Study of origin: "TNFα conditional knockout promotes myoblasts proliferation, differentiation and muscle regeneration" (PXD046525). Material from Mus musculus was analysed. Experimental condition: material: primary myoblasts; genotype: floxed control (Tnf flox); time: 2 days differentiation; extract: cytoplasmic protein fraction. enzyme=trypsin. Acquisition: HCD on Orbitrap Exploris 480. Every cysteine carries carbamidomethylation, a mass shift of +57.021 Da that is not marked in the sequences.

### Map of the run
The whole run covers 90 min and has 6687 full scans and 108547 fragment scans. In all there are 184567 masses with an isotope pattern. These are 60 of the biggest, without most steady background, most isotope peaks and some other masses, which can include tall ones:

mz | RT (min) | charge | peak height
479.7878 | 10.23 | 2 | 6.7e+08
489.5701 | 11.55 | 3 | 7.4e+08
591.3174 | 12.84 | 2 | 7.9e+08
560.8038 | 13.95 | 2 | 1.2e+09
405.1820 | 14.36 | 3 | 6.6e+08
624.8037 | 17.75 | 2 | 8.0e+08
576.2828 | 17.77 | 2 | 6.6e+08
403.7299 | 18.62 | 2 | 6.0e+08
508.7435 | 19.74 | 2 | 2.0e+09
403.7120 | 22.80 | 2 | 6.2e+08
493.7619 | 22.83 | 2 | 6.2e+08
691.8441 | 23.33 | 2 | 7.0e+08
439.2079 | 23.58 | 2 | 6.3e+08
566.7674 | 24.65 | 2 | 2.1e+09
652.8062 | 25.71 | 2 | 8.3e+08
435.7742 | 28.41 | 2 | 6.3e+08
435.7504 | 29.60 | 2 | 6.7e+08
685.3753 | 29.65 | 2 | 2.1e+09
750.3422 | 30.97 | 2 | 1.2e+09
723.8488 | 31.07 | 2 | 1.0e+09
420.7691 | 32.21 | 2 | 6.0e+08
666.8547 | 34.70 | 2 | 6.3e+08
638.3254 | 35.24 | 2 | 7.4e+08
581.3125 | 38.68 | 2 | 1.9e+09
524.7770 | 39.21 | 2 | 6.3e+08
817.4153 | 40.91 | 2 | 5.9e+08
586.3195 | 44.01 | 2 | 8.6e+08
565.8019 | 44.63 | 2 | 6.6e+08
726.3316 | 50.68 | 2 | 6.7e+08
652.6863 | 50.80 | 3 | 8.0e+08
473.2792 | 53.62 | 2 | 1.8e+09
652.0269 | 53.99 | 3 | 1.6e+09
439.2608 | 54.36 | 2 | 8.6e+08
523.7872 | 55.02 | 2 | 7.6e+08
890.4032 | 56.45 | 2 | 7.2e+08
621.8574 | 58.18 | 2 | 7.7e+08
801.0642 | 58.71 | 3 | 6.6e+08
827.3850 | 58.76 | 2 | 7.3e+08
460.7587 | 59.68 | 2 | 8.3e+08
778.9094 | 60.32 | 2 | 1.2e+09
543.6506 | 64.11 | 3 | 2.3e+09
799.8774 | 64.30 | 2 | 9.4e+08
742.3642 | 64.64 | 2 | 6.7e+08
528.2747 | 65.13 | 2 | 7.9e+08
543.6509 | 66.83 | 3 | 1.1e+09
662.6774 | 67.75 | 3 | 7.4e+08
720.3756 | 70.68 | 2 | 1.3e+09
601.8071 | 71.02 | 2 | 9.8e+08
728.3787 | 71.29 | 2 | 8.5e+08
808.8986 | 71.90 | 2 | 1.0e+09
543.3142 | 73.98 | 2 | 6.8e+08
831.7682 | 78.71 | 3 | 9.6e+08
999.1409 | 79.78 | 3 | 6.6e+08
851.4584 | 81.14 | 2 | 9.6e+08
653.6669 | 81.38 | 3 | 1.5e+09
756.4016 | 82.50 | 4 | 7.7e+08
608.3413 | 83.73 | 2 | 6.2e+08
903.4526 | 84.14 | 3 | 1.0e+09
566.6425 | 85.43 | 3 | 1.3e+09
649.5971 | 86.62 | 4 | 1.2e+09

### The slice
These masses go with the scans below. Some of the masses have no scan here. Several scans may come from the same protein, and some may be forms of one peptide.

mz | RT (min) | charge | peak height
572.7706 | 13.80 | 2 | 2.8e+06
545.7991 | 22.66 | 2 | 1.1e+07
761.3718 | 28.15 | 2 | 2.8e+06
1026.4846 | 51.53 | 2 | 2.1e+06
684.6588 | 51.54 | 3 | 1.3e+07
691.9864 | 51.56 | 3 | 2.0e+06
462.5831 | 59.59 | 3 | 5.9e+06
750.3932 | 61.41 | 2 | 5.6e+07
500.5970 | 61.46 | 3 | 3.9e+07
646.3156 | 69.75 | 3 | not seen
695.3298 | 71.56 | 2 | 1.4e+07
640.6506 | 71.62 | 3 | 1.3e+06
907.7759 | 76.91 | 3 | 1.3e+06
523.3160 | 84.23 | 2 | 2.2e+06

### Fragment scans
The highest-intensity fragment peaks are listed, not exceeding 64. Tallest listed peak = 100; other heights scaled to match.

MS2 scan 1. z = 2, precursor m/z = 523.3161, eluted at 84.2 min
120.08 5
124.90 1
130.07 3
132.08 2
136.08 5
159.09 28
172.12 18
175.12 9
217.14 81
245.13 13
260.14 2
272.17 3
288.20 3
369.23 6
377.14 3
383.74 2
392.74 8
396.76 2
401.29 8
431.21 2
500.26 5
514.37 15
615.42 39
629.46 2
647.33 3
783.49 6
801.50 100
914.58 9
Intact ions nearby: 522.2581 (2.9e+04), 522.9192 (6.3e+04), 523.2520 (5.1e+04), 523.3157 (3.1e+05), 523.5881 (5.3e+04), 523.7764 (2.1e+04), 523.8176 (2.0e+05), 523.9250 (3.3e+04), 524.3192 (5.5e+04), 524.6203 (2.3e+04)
Sequence: MIWTIILR
Probability correct: 0.99
Source protein: Alpha-actinin-1 (Actn1, Q7TPR4) (or a close relative)
Marked peaks:
- 159.09: immonium W
- 175.12: y1+
- 217.14: a2+
- 245.13: b2+
- 288.20: y2+
- 392.74: y6-NH3++
- 401.29: y3+
- 431.21: b3+
- 514.37: y4+
- 615.42: y5+
- 783.49: y6-H2O+
- 801.50: y6+
- 914.58: y7+

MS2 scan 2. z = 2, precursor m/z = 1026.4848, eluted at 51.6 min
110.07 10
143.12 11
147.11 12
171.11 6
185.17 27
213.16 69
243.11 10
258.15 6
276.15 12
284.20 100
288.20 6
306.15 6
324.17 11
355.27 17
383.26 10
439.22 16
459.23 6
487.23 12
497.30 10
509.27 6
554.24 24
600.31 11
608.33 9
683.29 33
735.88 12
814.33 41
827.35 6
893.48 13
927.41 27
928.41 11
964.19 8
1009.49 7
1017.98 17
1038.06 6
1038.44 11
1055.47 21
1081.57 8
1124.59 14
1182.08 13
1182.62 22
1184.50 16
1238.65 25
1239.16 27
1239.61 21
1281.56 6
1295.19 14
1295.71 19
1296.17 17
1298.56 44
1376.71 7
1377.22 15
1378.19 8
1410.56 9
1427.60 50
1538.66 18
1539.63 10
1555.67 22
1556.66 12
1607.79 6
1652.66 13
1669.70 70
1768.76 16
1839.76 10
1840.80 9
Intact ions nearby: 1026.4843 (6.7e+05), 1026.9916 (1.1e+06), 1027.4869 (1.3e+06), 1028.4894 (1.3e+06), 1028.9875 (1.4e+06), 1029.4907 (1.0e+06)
Sequence: VLAVNQENEQLMEDYEK
Probability correct: 0.99
Source protein: Alpha-actinin-1 (Actn1, Q7TPR4)
Marked peaks:
- 143.12: internal-AV-CO
- 147.11: y1+
- 171.11: internal-AV
- 185.17: a2+
- 213.16: b2+
- 243.11: internal-NQ
- 258.15: y2-H2O+
- 276.15: y2+
- 284.20: b3+
- 355.27: a4+
- 383.26: b4+
- 439.22: y3+
- 497.30: b5+
- 554.24: y4+
- 608.33: b6-NH3+
- 683.29: y5+
- 814.33: y6+
- 927.41: y7+
- 1017.98: precursor-NH3++
- 1038.44: y8-NH3+
- 1055.47: y8+
- 1184.50: y9+
- 1238.65: b11+
- 1298.56: y10+
- 1410.56: y11-NH3+
- 1427.60: y11+
- 1555.67: y12+
- 1652.66: y13-NH3+
- 1669.70: y13+
- 1768.76: y14+

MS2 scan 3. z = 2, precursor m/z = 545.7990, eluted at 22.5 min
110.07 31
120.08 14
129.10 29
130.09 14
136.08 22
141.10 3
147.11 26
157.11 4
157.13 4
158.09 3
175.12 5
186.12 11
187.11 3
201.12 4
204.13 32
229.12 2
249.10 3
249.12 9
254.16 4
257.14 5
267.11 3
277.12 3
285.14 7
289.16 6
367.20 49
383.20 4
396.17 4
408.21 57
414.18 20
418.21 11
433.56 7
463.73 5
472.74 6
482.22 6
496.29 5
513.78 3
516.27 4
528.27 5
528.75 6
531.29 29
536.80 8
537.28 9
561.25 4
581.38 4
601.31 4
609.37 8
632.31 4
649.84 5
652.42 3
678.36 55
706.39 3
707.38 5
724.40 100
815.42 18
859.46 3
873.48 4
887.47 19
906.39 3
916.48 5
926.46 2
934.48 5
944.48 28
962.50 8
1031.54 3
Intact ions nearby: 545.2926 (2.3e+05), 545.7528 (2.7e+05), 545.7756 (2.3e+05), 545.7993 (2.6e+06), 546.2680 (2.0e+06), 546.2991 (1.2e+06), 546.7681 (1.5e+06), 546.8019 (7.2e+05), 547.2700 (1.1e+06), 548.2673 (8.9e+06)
Sequence: RPELIDYGK
Probability correct: 0.99
Source protein: Alpha-actinin-1 (Actn1, Q7TPR4)
Marked peaks:
- 129.10: y1-H2O+
- 130.09: y1-NH3+
- 136.08: immonium Y
- 147.11: y1+
- 186.12: y2-H2O+
- 187.11: y2-NH3+
- 201.12: internal-ID-CO
- 204.13: y2+
- 229.12: internal-ID
- 254.16: b2+
- 367.20: y3+
- 383.20: b3+
- 482.22: y4+
- 496.29: b4+
- 536.80: precursor-H2O++
- 537.28: precursor-NH3++
- 581.38: a5+
- 609.37: b5+
- 706.39: b6-H2O+
- 707.38: b6-NH3+
- 724.40: b6+
- 859.46: a7+
- 887.47: b7+
- 916.48: y8-H2O+
- 934.48: y8+
- 944.48: b8+

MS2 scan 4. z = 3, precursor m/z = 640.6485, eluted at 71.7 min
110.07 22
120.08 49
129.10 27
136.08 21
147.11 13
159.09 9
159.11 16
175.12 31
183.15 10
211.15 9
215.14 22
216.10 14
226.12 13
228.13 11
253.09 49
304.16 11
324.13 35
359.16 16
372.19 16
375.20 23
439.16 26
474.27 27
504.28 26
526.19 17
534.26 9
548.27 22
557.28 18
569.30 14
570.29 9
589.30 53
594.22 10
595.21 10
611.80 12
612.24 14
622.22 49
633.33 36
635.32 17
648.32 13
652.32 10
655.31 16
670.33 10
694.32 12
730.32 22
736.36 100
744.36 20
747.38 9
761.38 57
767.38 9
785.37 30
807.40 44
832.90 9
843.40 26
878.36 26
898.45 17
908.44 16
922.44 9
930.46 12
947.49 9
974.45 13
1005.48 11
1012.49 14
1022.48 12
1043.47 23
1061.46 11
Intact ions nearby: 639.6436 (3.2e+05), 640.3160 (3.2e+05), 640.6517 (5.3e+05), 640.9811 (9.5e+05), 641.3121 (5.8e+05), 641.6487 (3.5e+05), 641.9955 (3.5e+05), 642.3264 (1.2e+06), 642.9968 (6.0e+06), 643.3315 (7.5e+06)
Sequence: KDDPLTN(+0.98)LNTAFDVAER
Probability correct: 0.99
Source protein: Alpha-actinin-1 (Actn1, Q7TPR4)
Marked peaks:
- 120.08: immonium F
- 175.12: y1+
- 183.15: internal-PL-CO
- 211.15: internal-PL
- 215.14: internal-LT
- 216.10: internal-NT
- 226.12: b2-H2O+
- 228.13: internal-LN
- 304.16: y2+
- 359.16: b3+
- 375.20: y3+
- 474.27: y4+
- 548.27: b10-H2O++
- 557.28: b10++
- 569.30: b5+
- 589.30: y5+
- 652.32: b6-H2O+
- 670.33: b6+
- 736.36: y6+
- 785.37: b7+
- 807.40: y7+
- 898.45: b8+
- 908.44: y8+
- 1005.48: y9-NH3+
- 1012.49: b9+
- 1022.48: y9+

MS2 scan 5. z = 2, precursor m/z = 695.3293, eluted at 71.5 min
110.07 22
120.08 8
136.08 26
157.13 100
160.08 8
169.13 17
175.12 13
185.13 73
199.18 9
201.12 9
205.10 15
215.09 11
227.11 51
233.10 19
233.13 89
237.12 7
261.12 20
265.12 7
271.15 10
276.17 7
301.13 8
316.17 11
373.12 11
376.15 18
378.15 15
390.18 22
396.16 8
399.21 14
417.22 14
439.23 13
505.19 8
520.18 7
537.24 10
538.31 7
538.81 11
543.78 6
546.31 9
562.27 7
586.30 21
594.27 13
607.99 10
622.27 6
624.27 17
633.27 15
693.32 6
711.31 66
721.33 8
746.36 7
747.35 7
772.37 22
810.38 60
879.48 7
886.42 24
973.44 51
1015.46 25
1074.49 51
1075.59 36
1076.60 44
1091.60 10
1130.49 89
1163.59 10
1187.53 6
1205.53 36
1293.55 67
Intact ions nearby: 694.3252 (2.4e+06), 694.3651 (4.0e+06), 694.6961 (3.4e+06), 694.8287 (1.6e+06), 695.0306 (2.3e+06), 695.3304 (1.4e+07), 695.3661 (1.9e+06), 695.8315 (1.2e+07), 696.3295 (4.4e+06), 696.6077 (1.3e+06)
Sequence: AIMTYVSSFYHA
Probability correct: 0.99
Source protein: Alpha-actinin-1 (Actn1, Q7TPR4) (or a close relative)
Marked peaks:
- 110.07: immonium H
- 120.08: immonium F
- 136.08: immonium Y
- 157.13: a2+
- 185.13: b2+
- 205.10: internal-MT-CO
- 215.09: internal-MT-H2O
- 227.11: y2+
- 233.10: internal-MT
- 237.12: internal-TY-CO
- 265.12: internal-TY
- 301.13: internal-YH
- 316.17: b3+
- 378.15: internal-MTY-H2O
- 390.18: y3+
- 396.16: internal-MTY
- 399.21: b4-H2O+
- 417.22: b4+
- 537.24: y4+
- 562.27: b5-H2O+
- 594.27: y10-H2O++
- 624.27: y5+
- 711.31: y6+
- 810.38: y7+
- 973.44: y8+
- 1074.49: y9+
- 1187.53: y10-H2O+
- 1205.53: y10+

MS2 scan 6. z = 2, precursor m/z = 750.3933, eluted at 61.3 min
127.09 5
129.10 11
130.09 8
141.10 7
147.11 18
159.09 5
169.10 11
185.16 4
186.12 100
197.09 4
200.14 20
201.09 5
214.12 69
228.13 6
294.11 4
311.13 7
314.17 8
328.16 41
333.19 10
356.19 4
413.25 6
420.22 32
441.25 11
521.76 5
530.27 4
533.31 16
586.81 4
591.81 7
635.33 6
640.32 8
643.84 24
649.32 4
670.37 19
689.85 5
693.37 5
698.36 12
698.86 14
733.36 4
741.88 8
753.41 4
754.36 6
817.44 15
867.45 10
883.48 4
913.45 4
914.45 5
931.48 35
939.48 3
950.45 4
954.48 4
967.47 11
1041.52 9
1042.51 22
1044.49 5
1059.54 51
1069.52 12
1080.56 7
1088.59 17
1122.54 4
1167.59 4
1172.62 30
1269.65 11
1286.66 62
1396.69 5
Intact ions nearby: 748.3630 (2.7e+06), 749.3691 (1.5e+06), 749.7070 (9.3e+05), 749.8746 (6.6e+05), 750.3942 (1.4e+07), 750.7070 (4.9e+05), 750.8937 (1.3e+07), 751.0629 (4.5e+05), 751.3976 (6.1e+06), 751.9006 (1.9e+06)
Sequence: NVNIQNFHISWK
Probability correct: 0.99
Source protein: Alpha-actinin-1 (Actn1, Q7TPR4)
Marked peaks:
- 129.10: y1-H2O+
- 130.09: y1-NH3+
- 147.11: y1+
- 159.09: immonium W
- 186.12: a2+
- 197.09: b2-NH3+
- 200.14: internal-NI-CO
- 214.12: b2+
- 228.13: internal-NI
- 311.13: b3-NH3+
- 328.16: b3+
- 333.19: y2+
- 356.19: internal-NIQ
- 413.25: a4+
- 420.22: y3+
- 441.25: b4+
- 521.76: y8-NH3++
- 530.27: y8++
- 533.31: y4+
- 586.81: y9++
- 635.33: y10-NH3++
- 643.84: y10++
- 670.37: y5+
- 693.37: y11++
- 741.88: precursor-NH3++
- 817.44: y6+
- 914.45: y7-NH3+
- 931.48: y7+
- 939.48: a8+
- 950.45: b8-NH3+
- 967.47: b8+
- 1041.52: y8-H2O+
- 1042.51: y8-NH3+
- 1059.54: y8+
- 1080.56: b9+
- 1167.59: b10+
- 1172.62: y9+
- 1269.65: y10-NH3+
- 1286.66: y10+

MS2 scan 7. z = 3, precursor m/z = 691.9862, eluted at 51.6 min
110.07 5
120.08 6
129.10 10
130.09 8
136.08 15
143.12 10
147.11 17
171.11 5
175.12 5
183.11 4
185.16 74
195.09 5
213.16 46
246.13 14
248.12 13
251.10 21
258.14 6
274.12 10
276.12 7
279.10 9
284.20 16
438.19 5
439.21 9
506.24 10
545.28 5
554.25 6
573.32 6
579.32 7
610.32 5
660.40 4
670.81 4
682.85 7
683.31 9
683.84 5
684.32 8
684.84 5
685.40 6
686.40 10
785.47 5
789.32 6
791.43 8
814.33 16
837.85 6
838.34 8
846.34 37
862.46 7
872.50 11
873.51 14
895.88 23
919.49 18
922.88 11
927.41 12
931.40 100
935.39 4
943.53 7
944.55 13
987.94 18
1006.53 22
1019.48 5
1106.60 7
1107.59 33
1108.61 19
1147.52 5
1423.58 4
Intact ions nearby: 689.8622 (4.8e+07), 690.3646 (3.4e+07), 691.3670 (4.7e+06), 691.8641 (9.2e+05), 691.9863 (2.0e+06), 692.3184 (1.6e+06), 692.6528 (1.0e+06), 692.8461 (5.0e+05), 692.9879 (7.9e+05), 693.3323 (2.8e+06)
Compared with scan 2, this peptide measures about 21.98 Da heavier. Shared peaks include that scan's b2+, b3+, y1+, y3+, y4+, y6+ and y7+.
Sequence: VLAVNQENEQLMEDYEK with a sodium ion in place of a proton (+21.982 Da); the site is not settled
Probability correct: 0.90
Source protein: Alpha-actinin-1 (Actn1, Q7TPR4)
Marked peaks:
- 129.10: y1-H2O+
- 130.09: y1-NH3+
- 136.08: immonium Y
- 143.12: internal-AV-CO
- 147.11: y1+
- 171.11: internal-AV
- 185.16: a2+
- 213.16: b2+
- 251.10: internal-DY-CO
- 258.14: y2-H2O+
- 279.10: internal-DY
- 284.20: b3+
- 439.21: y3+
- 554.25: y4+
- 789.32: y12++
- 814.33: y6+
- 846.34: y13++
- 895.88: y14++
- 922.88: y15-NH3++
- 927.41: y7+
- 931.40: y15++
- 987.94: y16++
- 1019.48: b9+
- 1147.52: b10+

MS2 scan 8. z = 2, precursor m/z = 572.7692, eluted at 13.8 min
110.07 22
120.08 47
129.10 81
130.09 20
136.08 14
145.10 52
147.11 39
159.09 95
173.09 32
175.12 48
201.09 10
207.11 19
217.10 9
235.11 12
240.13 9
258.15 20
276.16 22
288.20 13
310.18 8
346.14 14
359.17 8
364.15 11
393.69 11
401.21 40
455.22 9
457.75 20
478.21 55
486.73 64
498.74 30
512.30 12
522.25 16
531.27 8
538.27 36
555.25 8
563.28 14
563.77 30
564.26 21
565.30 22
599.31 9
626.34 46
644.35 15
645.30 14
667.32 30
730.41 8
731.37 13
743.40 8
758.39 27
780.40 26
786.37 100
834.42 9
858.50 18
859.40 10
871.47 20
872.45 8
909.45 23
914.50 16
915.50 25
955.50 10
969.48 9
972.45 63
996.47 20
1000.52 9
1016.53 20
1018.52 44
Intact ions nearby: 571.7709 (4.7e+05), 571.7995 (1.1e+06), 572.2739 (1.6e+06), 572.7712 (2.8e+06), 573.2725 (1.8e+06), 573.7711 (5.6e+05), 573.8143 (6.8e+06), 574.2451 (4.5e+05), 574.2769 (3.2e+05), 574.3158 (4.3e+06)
Sequence: TAWCNSHLR
Probability correct: 0.99
Source protein: Alpha-actinin-1 (Actn1, Q7TPR4) (or a close relative)
Marked peaks:
- 110.07: immonium H
- 145.10: a2+
- 159.09: immonium W
- 173.09: b2+
- 175.12: y1+
- 288.20: y2+
- 359.17: b3+
- 393.69: y6++
- 478.21: y7-NH3++
- 486.73: y7++
- 512.30: y4+
- 522.25: y8++
- 563.77: precursor-H2O++
- 564.26: precursor-NH3++
- 626.34: y5+
- 786.37: y6+
- 972.45: y7+

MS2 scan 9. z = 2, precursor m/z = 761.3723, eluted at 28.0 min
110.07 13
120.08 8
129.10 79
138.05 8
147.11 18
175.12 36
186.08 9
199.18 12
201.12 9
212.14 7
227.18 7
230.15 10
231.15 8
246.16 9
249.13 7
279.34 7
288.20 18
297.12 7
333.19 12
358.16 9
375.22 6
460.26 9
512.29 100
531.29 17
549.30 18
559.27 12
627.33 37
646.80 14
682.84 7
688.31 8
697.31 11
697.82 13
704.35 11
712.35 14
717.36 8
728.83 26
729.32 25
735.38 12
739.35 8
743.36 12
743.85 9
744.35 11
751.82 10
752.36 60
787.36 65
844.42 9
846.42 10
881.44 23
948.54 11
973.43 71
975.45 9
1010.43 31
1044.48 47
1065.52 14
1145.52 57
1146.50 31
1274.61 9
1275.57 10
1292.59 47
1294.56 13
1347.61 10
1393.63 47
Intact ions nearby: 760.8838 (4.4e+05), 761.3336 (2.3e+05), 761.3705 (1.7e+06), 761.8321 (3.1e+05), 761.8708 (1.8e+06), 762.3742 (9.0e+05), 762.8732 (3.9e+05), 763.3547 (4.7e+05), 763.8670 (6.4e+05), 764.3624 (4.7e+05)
Relative to scan 8, this peptide measures about 377.21 Da heavier. The peaks in common include that scan's y1+, y2+ and y4+.
Sequence: KTFTAWCN(+0.98)SHLR
Probability correct: 0.90
Source protein: Alpha-actinin-1 (Actn1, Q7TPR4) (or a close relative)
Marked peaks:
- 110.07: immonium H
- 120.08: immonium F
- 175.12: y1+
- 212.14: b2-H2O+
- 230.15: b2+
- 288.20: y2+
- 460.26: b4-H2O+
- 512.29: y4+
- 531.29: b5-H2O+
- 549.30: b5+
- 627.33: y5+
- 646.80: y10++
- 688.31: y11-H2O++
- 697.31: y11++
- 697.82: y11++ iso1
- 717.36: b6-H2O+
- 735.38: b6+
- 752.36: precursor-H2O++
- 787.36: y6+
- 973.43: y7+
- 1010.43: b8+
- 1044.48: y8+
- 1145.52: y9+
- 1275.57: y10-NH3+
- 1292.59: y10+
- 1347.61: b11+
- 1393.63: y11+

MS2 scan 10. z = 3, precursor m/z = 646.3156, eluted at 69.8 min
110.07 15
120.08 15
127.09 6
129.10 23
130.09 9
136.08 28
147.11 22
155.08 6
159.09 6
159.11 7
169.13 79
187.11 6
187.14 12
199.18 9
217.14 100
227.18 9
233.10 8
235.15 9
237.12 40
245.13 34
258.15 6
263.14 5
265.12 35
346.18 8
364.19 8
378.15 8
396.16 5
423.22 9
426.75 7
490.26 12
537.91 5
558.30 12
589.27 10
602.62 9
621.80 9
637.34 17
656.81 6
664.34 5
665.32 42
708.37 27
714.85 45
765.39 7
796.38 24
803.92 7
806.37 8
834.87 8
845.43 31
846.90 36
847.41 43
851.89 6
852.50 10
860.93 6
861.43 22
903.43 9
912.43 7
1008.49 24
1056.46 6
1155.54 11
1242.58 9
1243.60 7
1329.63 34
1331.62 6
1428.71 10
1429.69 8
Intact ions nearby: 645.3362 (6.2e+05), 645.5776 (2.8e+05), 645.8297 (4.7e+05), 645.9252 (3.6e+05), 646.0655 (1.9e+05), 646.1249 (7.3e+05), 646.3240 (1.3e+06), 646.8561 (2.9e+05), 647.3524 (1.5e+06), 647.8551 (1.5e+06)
Sequence: IMTYVSSFYHAFSGAQK
Probability correct: 0.99
Source protein: Alpha-actinin-1 (Actn1, Q7TPR4) (or a close relative)
Marked peaks:
- 110.07: immonium H
- 120.08: immonium F
- 129.10: y1-H2O+
- 130.09: y1-NH3+
- 136.08: immonium Y
- 147.11: y1+
- 159.11: internal-VS-CO
- 187.11: internal-VS
- 217.14: a2+
- 233.10: internal-MT
- 235.15: internal-YV-CO
- 237.12: y5-NH3++
- 245.13: b2+
- 258.15: y2-NH3+
- 263.14: internal-YV
- 265.12: internal-TY
- 346.18: b3+
- 364.19: internal-TYV
- 378.15: internal-MTY-H2O
- 396.16: internal-MTY
- 423.22: y8++
- 490.26: y5+
- 621.80: y11++
- 637.34: y6+
- 656.81: y12-NH3++
- 665.32: y12++
- 708.37: y7+
- 714.85: y13++
- 796.38: b14++
- 845.43: y8+
- 846.90: y15++
- 847.41: y15++ iso1
- 903.43: y16-H2O++
- 912.43: y16++
- 1008.49: y9+
- 1155.54: y10+
- 1242.58: y11+
- 1329.63: y12+
- 1428.71: y13+
- 1429.69: b12-H2O+

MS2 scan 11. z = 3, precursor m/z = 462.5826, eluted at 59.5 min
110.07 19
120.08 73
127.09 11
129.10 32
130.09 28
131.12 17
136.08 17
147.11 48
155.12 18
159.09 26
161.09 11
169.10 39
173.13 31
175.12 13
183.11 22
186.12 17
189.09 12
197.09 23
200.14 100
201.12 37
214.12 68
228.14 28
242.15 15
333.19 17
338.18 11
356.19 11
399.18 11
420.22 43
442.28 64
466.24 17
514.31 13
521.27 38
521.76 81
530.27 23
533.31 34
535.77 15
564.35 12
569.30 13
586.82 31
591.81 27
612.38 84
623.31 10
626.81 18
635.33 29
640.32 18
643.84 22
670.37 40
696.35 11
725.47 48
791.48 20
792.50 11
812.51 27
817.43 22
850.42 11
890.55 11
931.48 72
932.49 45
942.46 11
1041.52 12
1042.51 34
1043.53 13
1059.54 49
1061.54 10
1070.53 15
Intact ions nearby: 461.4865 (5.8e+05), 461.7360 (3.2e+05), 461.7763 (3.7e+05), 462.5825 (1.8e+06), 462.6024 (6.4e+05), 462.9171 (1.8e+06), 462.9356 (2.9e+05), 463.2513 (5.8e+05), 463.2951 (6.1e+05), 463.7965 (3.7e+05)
Against scan 6, the neutral mass is about 114.05 Da lighter. Shared peaks include scan 6's y4+, y5+, y6+, y7+, y8+, y8++, y9++ and y10++. Shifted by that mass: that scan's b3+ to 214.12 (b2+ here).
Sequence: VNIQNFHISWK
Probability correct: 0.99
Source protein: Alpha-actinin-1 (Actn1, Q7TPR4)
Marked peaks:
- 110.07: immonium H
- 120.08: immonium F
- 129.10: y1-H2O+
- 130.09: y1-NH3+
- 147.11: y1+
- 159.09: immonium W
- 173.13: internal-IS-CO
- 183.11: internal-IS-H2O
- 186.12: a2+
- 197.09: b2-NH3+
- 200.14: internal-NI-CO
- 201.12: internal-IS
- 214.12: b2+
- 228.14: internal-NI
- 242.15: internal-IQ
- 333.19: y2+
- 338.18: internal-HIS
- 356.19: internal-NIQ
- 399.18: internal-NFH
- 420.22: y3+
- 466.24: y7++
- 521.27: y8-H2O++
- 521.76: y8-NH3++
- 530.27: y8++
- 533.31: y4+
- 569.30: b5+
- 586.82: y9++
- 635.33: y10-NH3++
- 643.84: y10++
- 670.37: y5+
- 817.43: y6+
- 931.48: y7+
- 1041.52: y8-H2O+
- 1042.51: y8-NH3+
- 1059.54: y8+

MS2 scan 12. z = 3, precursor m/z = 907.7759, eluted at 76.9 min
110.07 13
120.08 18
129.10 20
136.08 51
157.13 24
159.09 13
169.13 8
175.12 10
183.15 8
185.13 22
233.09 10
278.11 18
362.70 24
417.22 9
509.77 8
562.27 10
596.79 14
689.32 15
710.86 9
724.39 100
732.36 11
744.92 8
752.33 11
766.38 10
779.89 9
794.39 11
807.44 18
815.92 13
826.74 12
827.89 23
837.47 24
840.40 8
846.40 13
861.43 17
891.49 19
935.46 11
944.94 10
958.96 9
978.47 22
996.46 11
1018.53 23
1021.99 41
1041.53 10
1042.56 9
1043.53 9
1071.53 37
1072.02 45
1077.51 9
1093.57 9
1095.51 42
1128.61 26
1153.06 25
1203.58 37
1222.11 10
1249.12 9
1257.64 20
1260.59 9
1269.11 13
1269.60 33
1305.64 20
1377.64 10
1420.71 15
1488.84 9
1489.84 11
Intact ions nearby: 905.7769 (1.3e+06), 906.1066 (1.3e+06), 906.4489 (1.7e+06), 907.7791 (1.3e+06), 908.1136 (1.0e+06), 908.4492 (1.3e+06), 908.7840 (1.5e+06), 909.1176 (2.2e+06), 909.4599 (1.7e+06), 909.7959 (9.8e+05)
Sequence: AIMTYVSSFYHAFSGAQKAETAANR
Probability correct: 0.90
Source protein: Alpha-actinin-1 (Actn1, Q7TPR4) (or a close relative)
Marked peaks:
- 110.07: immonium H
- 120.08: immonium F
- 136.08: immonium Y
- 157.13: a2+
- 175.12: y1+
- 185.13: b2+
- 417.22: b4+
- 562.27: b5-H2O+
- 732.36: y7+
- 766.38: b7+
- 779.89: y15++
- 846.40: y23+++
- 861.43: y16++
- 978.47: y18++
- 1021.99: y19++
- 1041.53: y10-H2O+
- 1071.53: y20++
- 1095.51: b20++
- 1153.06: y21++
- 1203.58: y22++
- 1260.59: y23-NH3++
- 1269.11: y23++

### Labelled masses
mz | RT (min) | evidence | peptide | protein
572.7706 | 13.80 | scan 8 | TAWCNSHLR | Actn1 (or a close relative)
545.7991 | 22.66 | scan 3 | RPELIDYGK | Actn1
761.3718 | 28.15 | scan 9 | KTFTAWCN(+0.98)SHLR | Actn1 (or a close relative)
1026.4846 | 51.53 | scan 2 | VLAVNQENEQLMEDYEK | Actn1
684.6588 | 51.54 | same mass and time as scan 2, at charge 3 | VLAVNQENEQLMEDYEK | Actn1
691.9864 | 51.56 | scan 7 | VLAVNQENEQLMEDYEK, carrying a sodium ion in place of a proton (+21.982 Da) at an undetermined site | Actn1
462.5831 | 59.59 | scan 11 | VNIQNFHISWK | Actn1
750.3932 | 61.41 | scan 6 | NVNIQNFHISWK | Actn1
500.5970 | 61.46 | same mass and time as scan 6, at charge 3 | NVNIQNFHISWK | Actn1
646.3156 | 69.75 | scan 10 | IMTYVSSFYHAFSGAQK | Actn1 (or a close relative)
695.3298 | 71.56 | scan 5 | AIMTYVSSFYHA | Actn1 (or a close relative)
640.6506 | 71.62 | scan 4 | KDDPLTN(+0.98)LNTAFDVAER | Actn1
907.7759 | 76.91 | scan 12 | AIMTYVSSFYHAFSGAQKAETAANR | Actn1 (or a close relative)
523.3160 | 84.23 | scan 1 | MIWTIILR | Actn1 (or a close relative)

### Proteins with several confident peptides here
- Scans 1, 2, 3, 4, 5, 6, 7, 8, 9, 10, 11 and 12: 11 peptides of Alpha-actinin-1 (Actn1, Q7TPR4). These scans cover residues 35-46, 126-133, 163-174, 187-195, 198-214, 237-261 and 265-281 of its 892 residues. 6 of the peptides could also come from a close relative.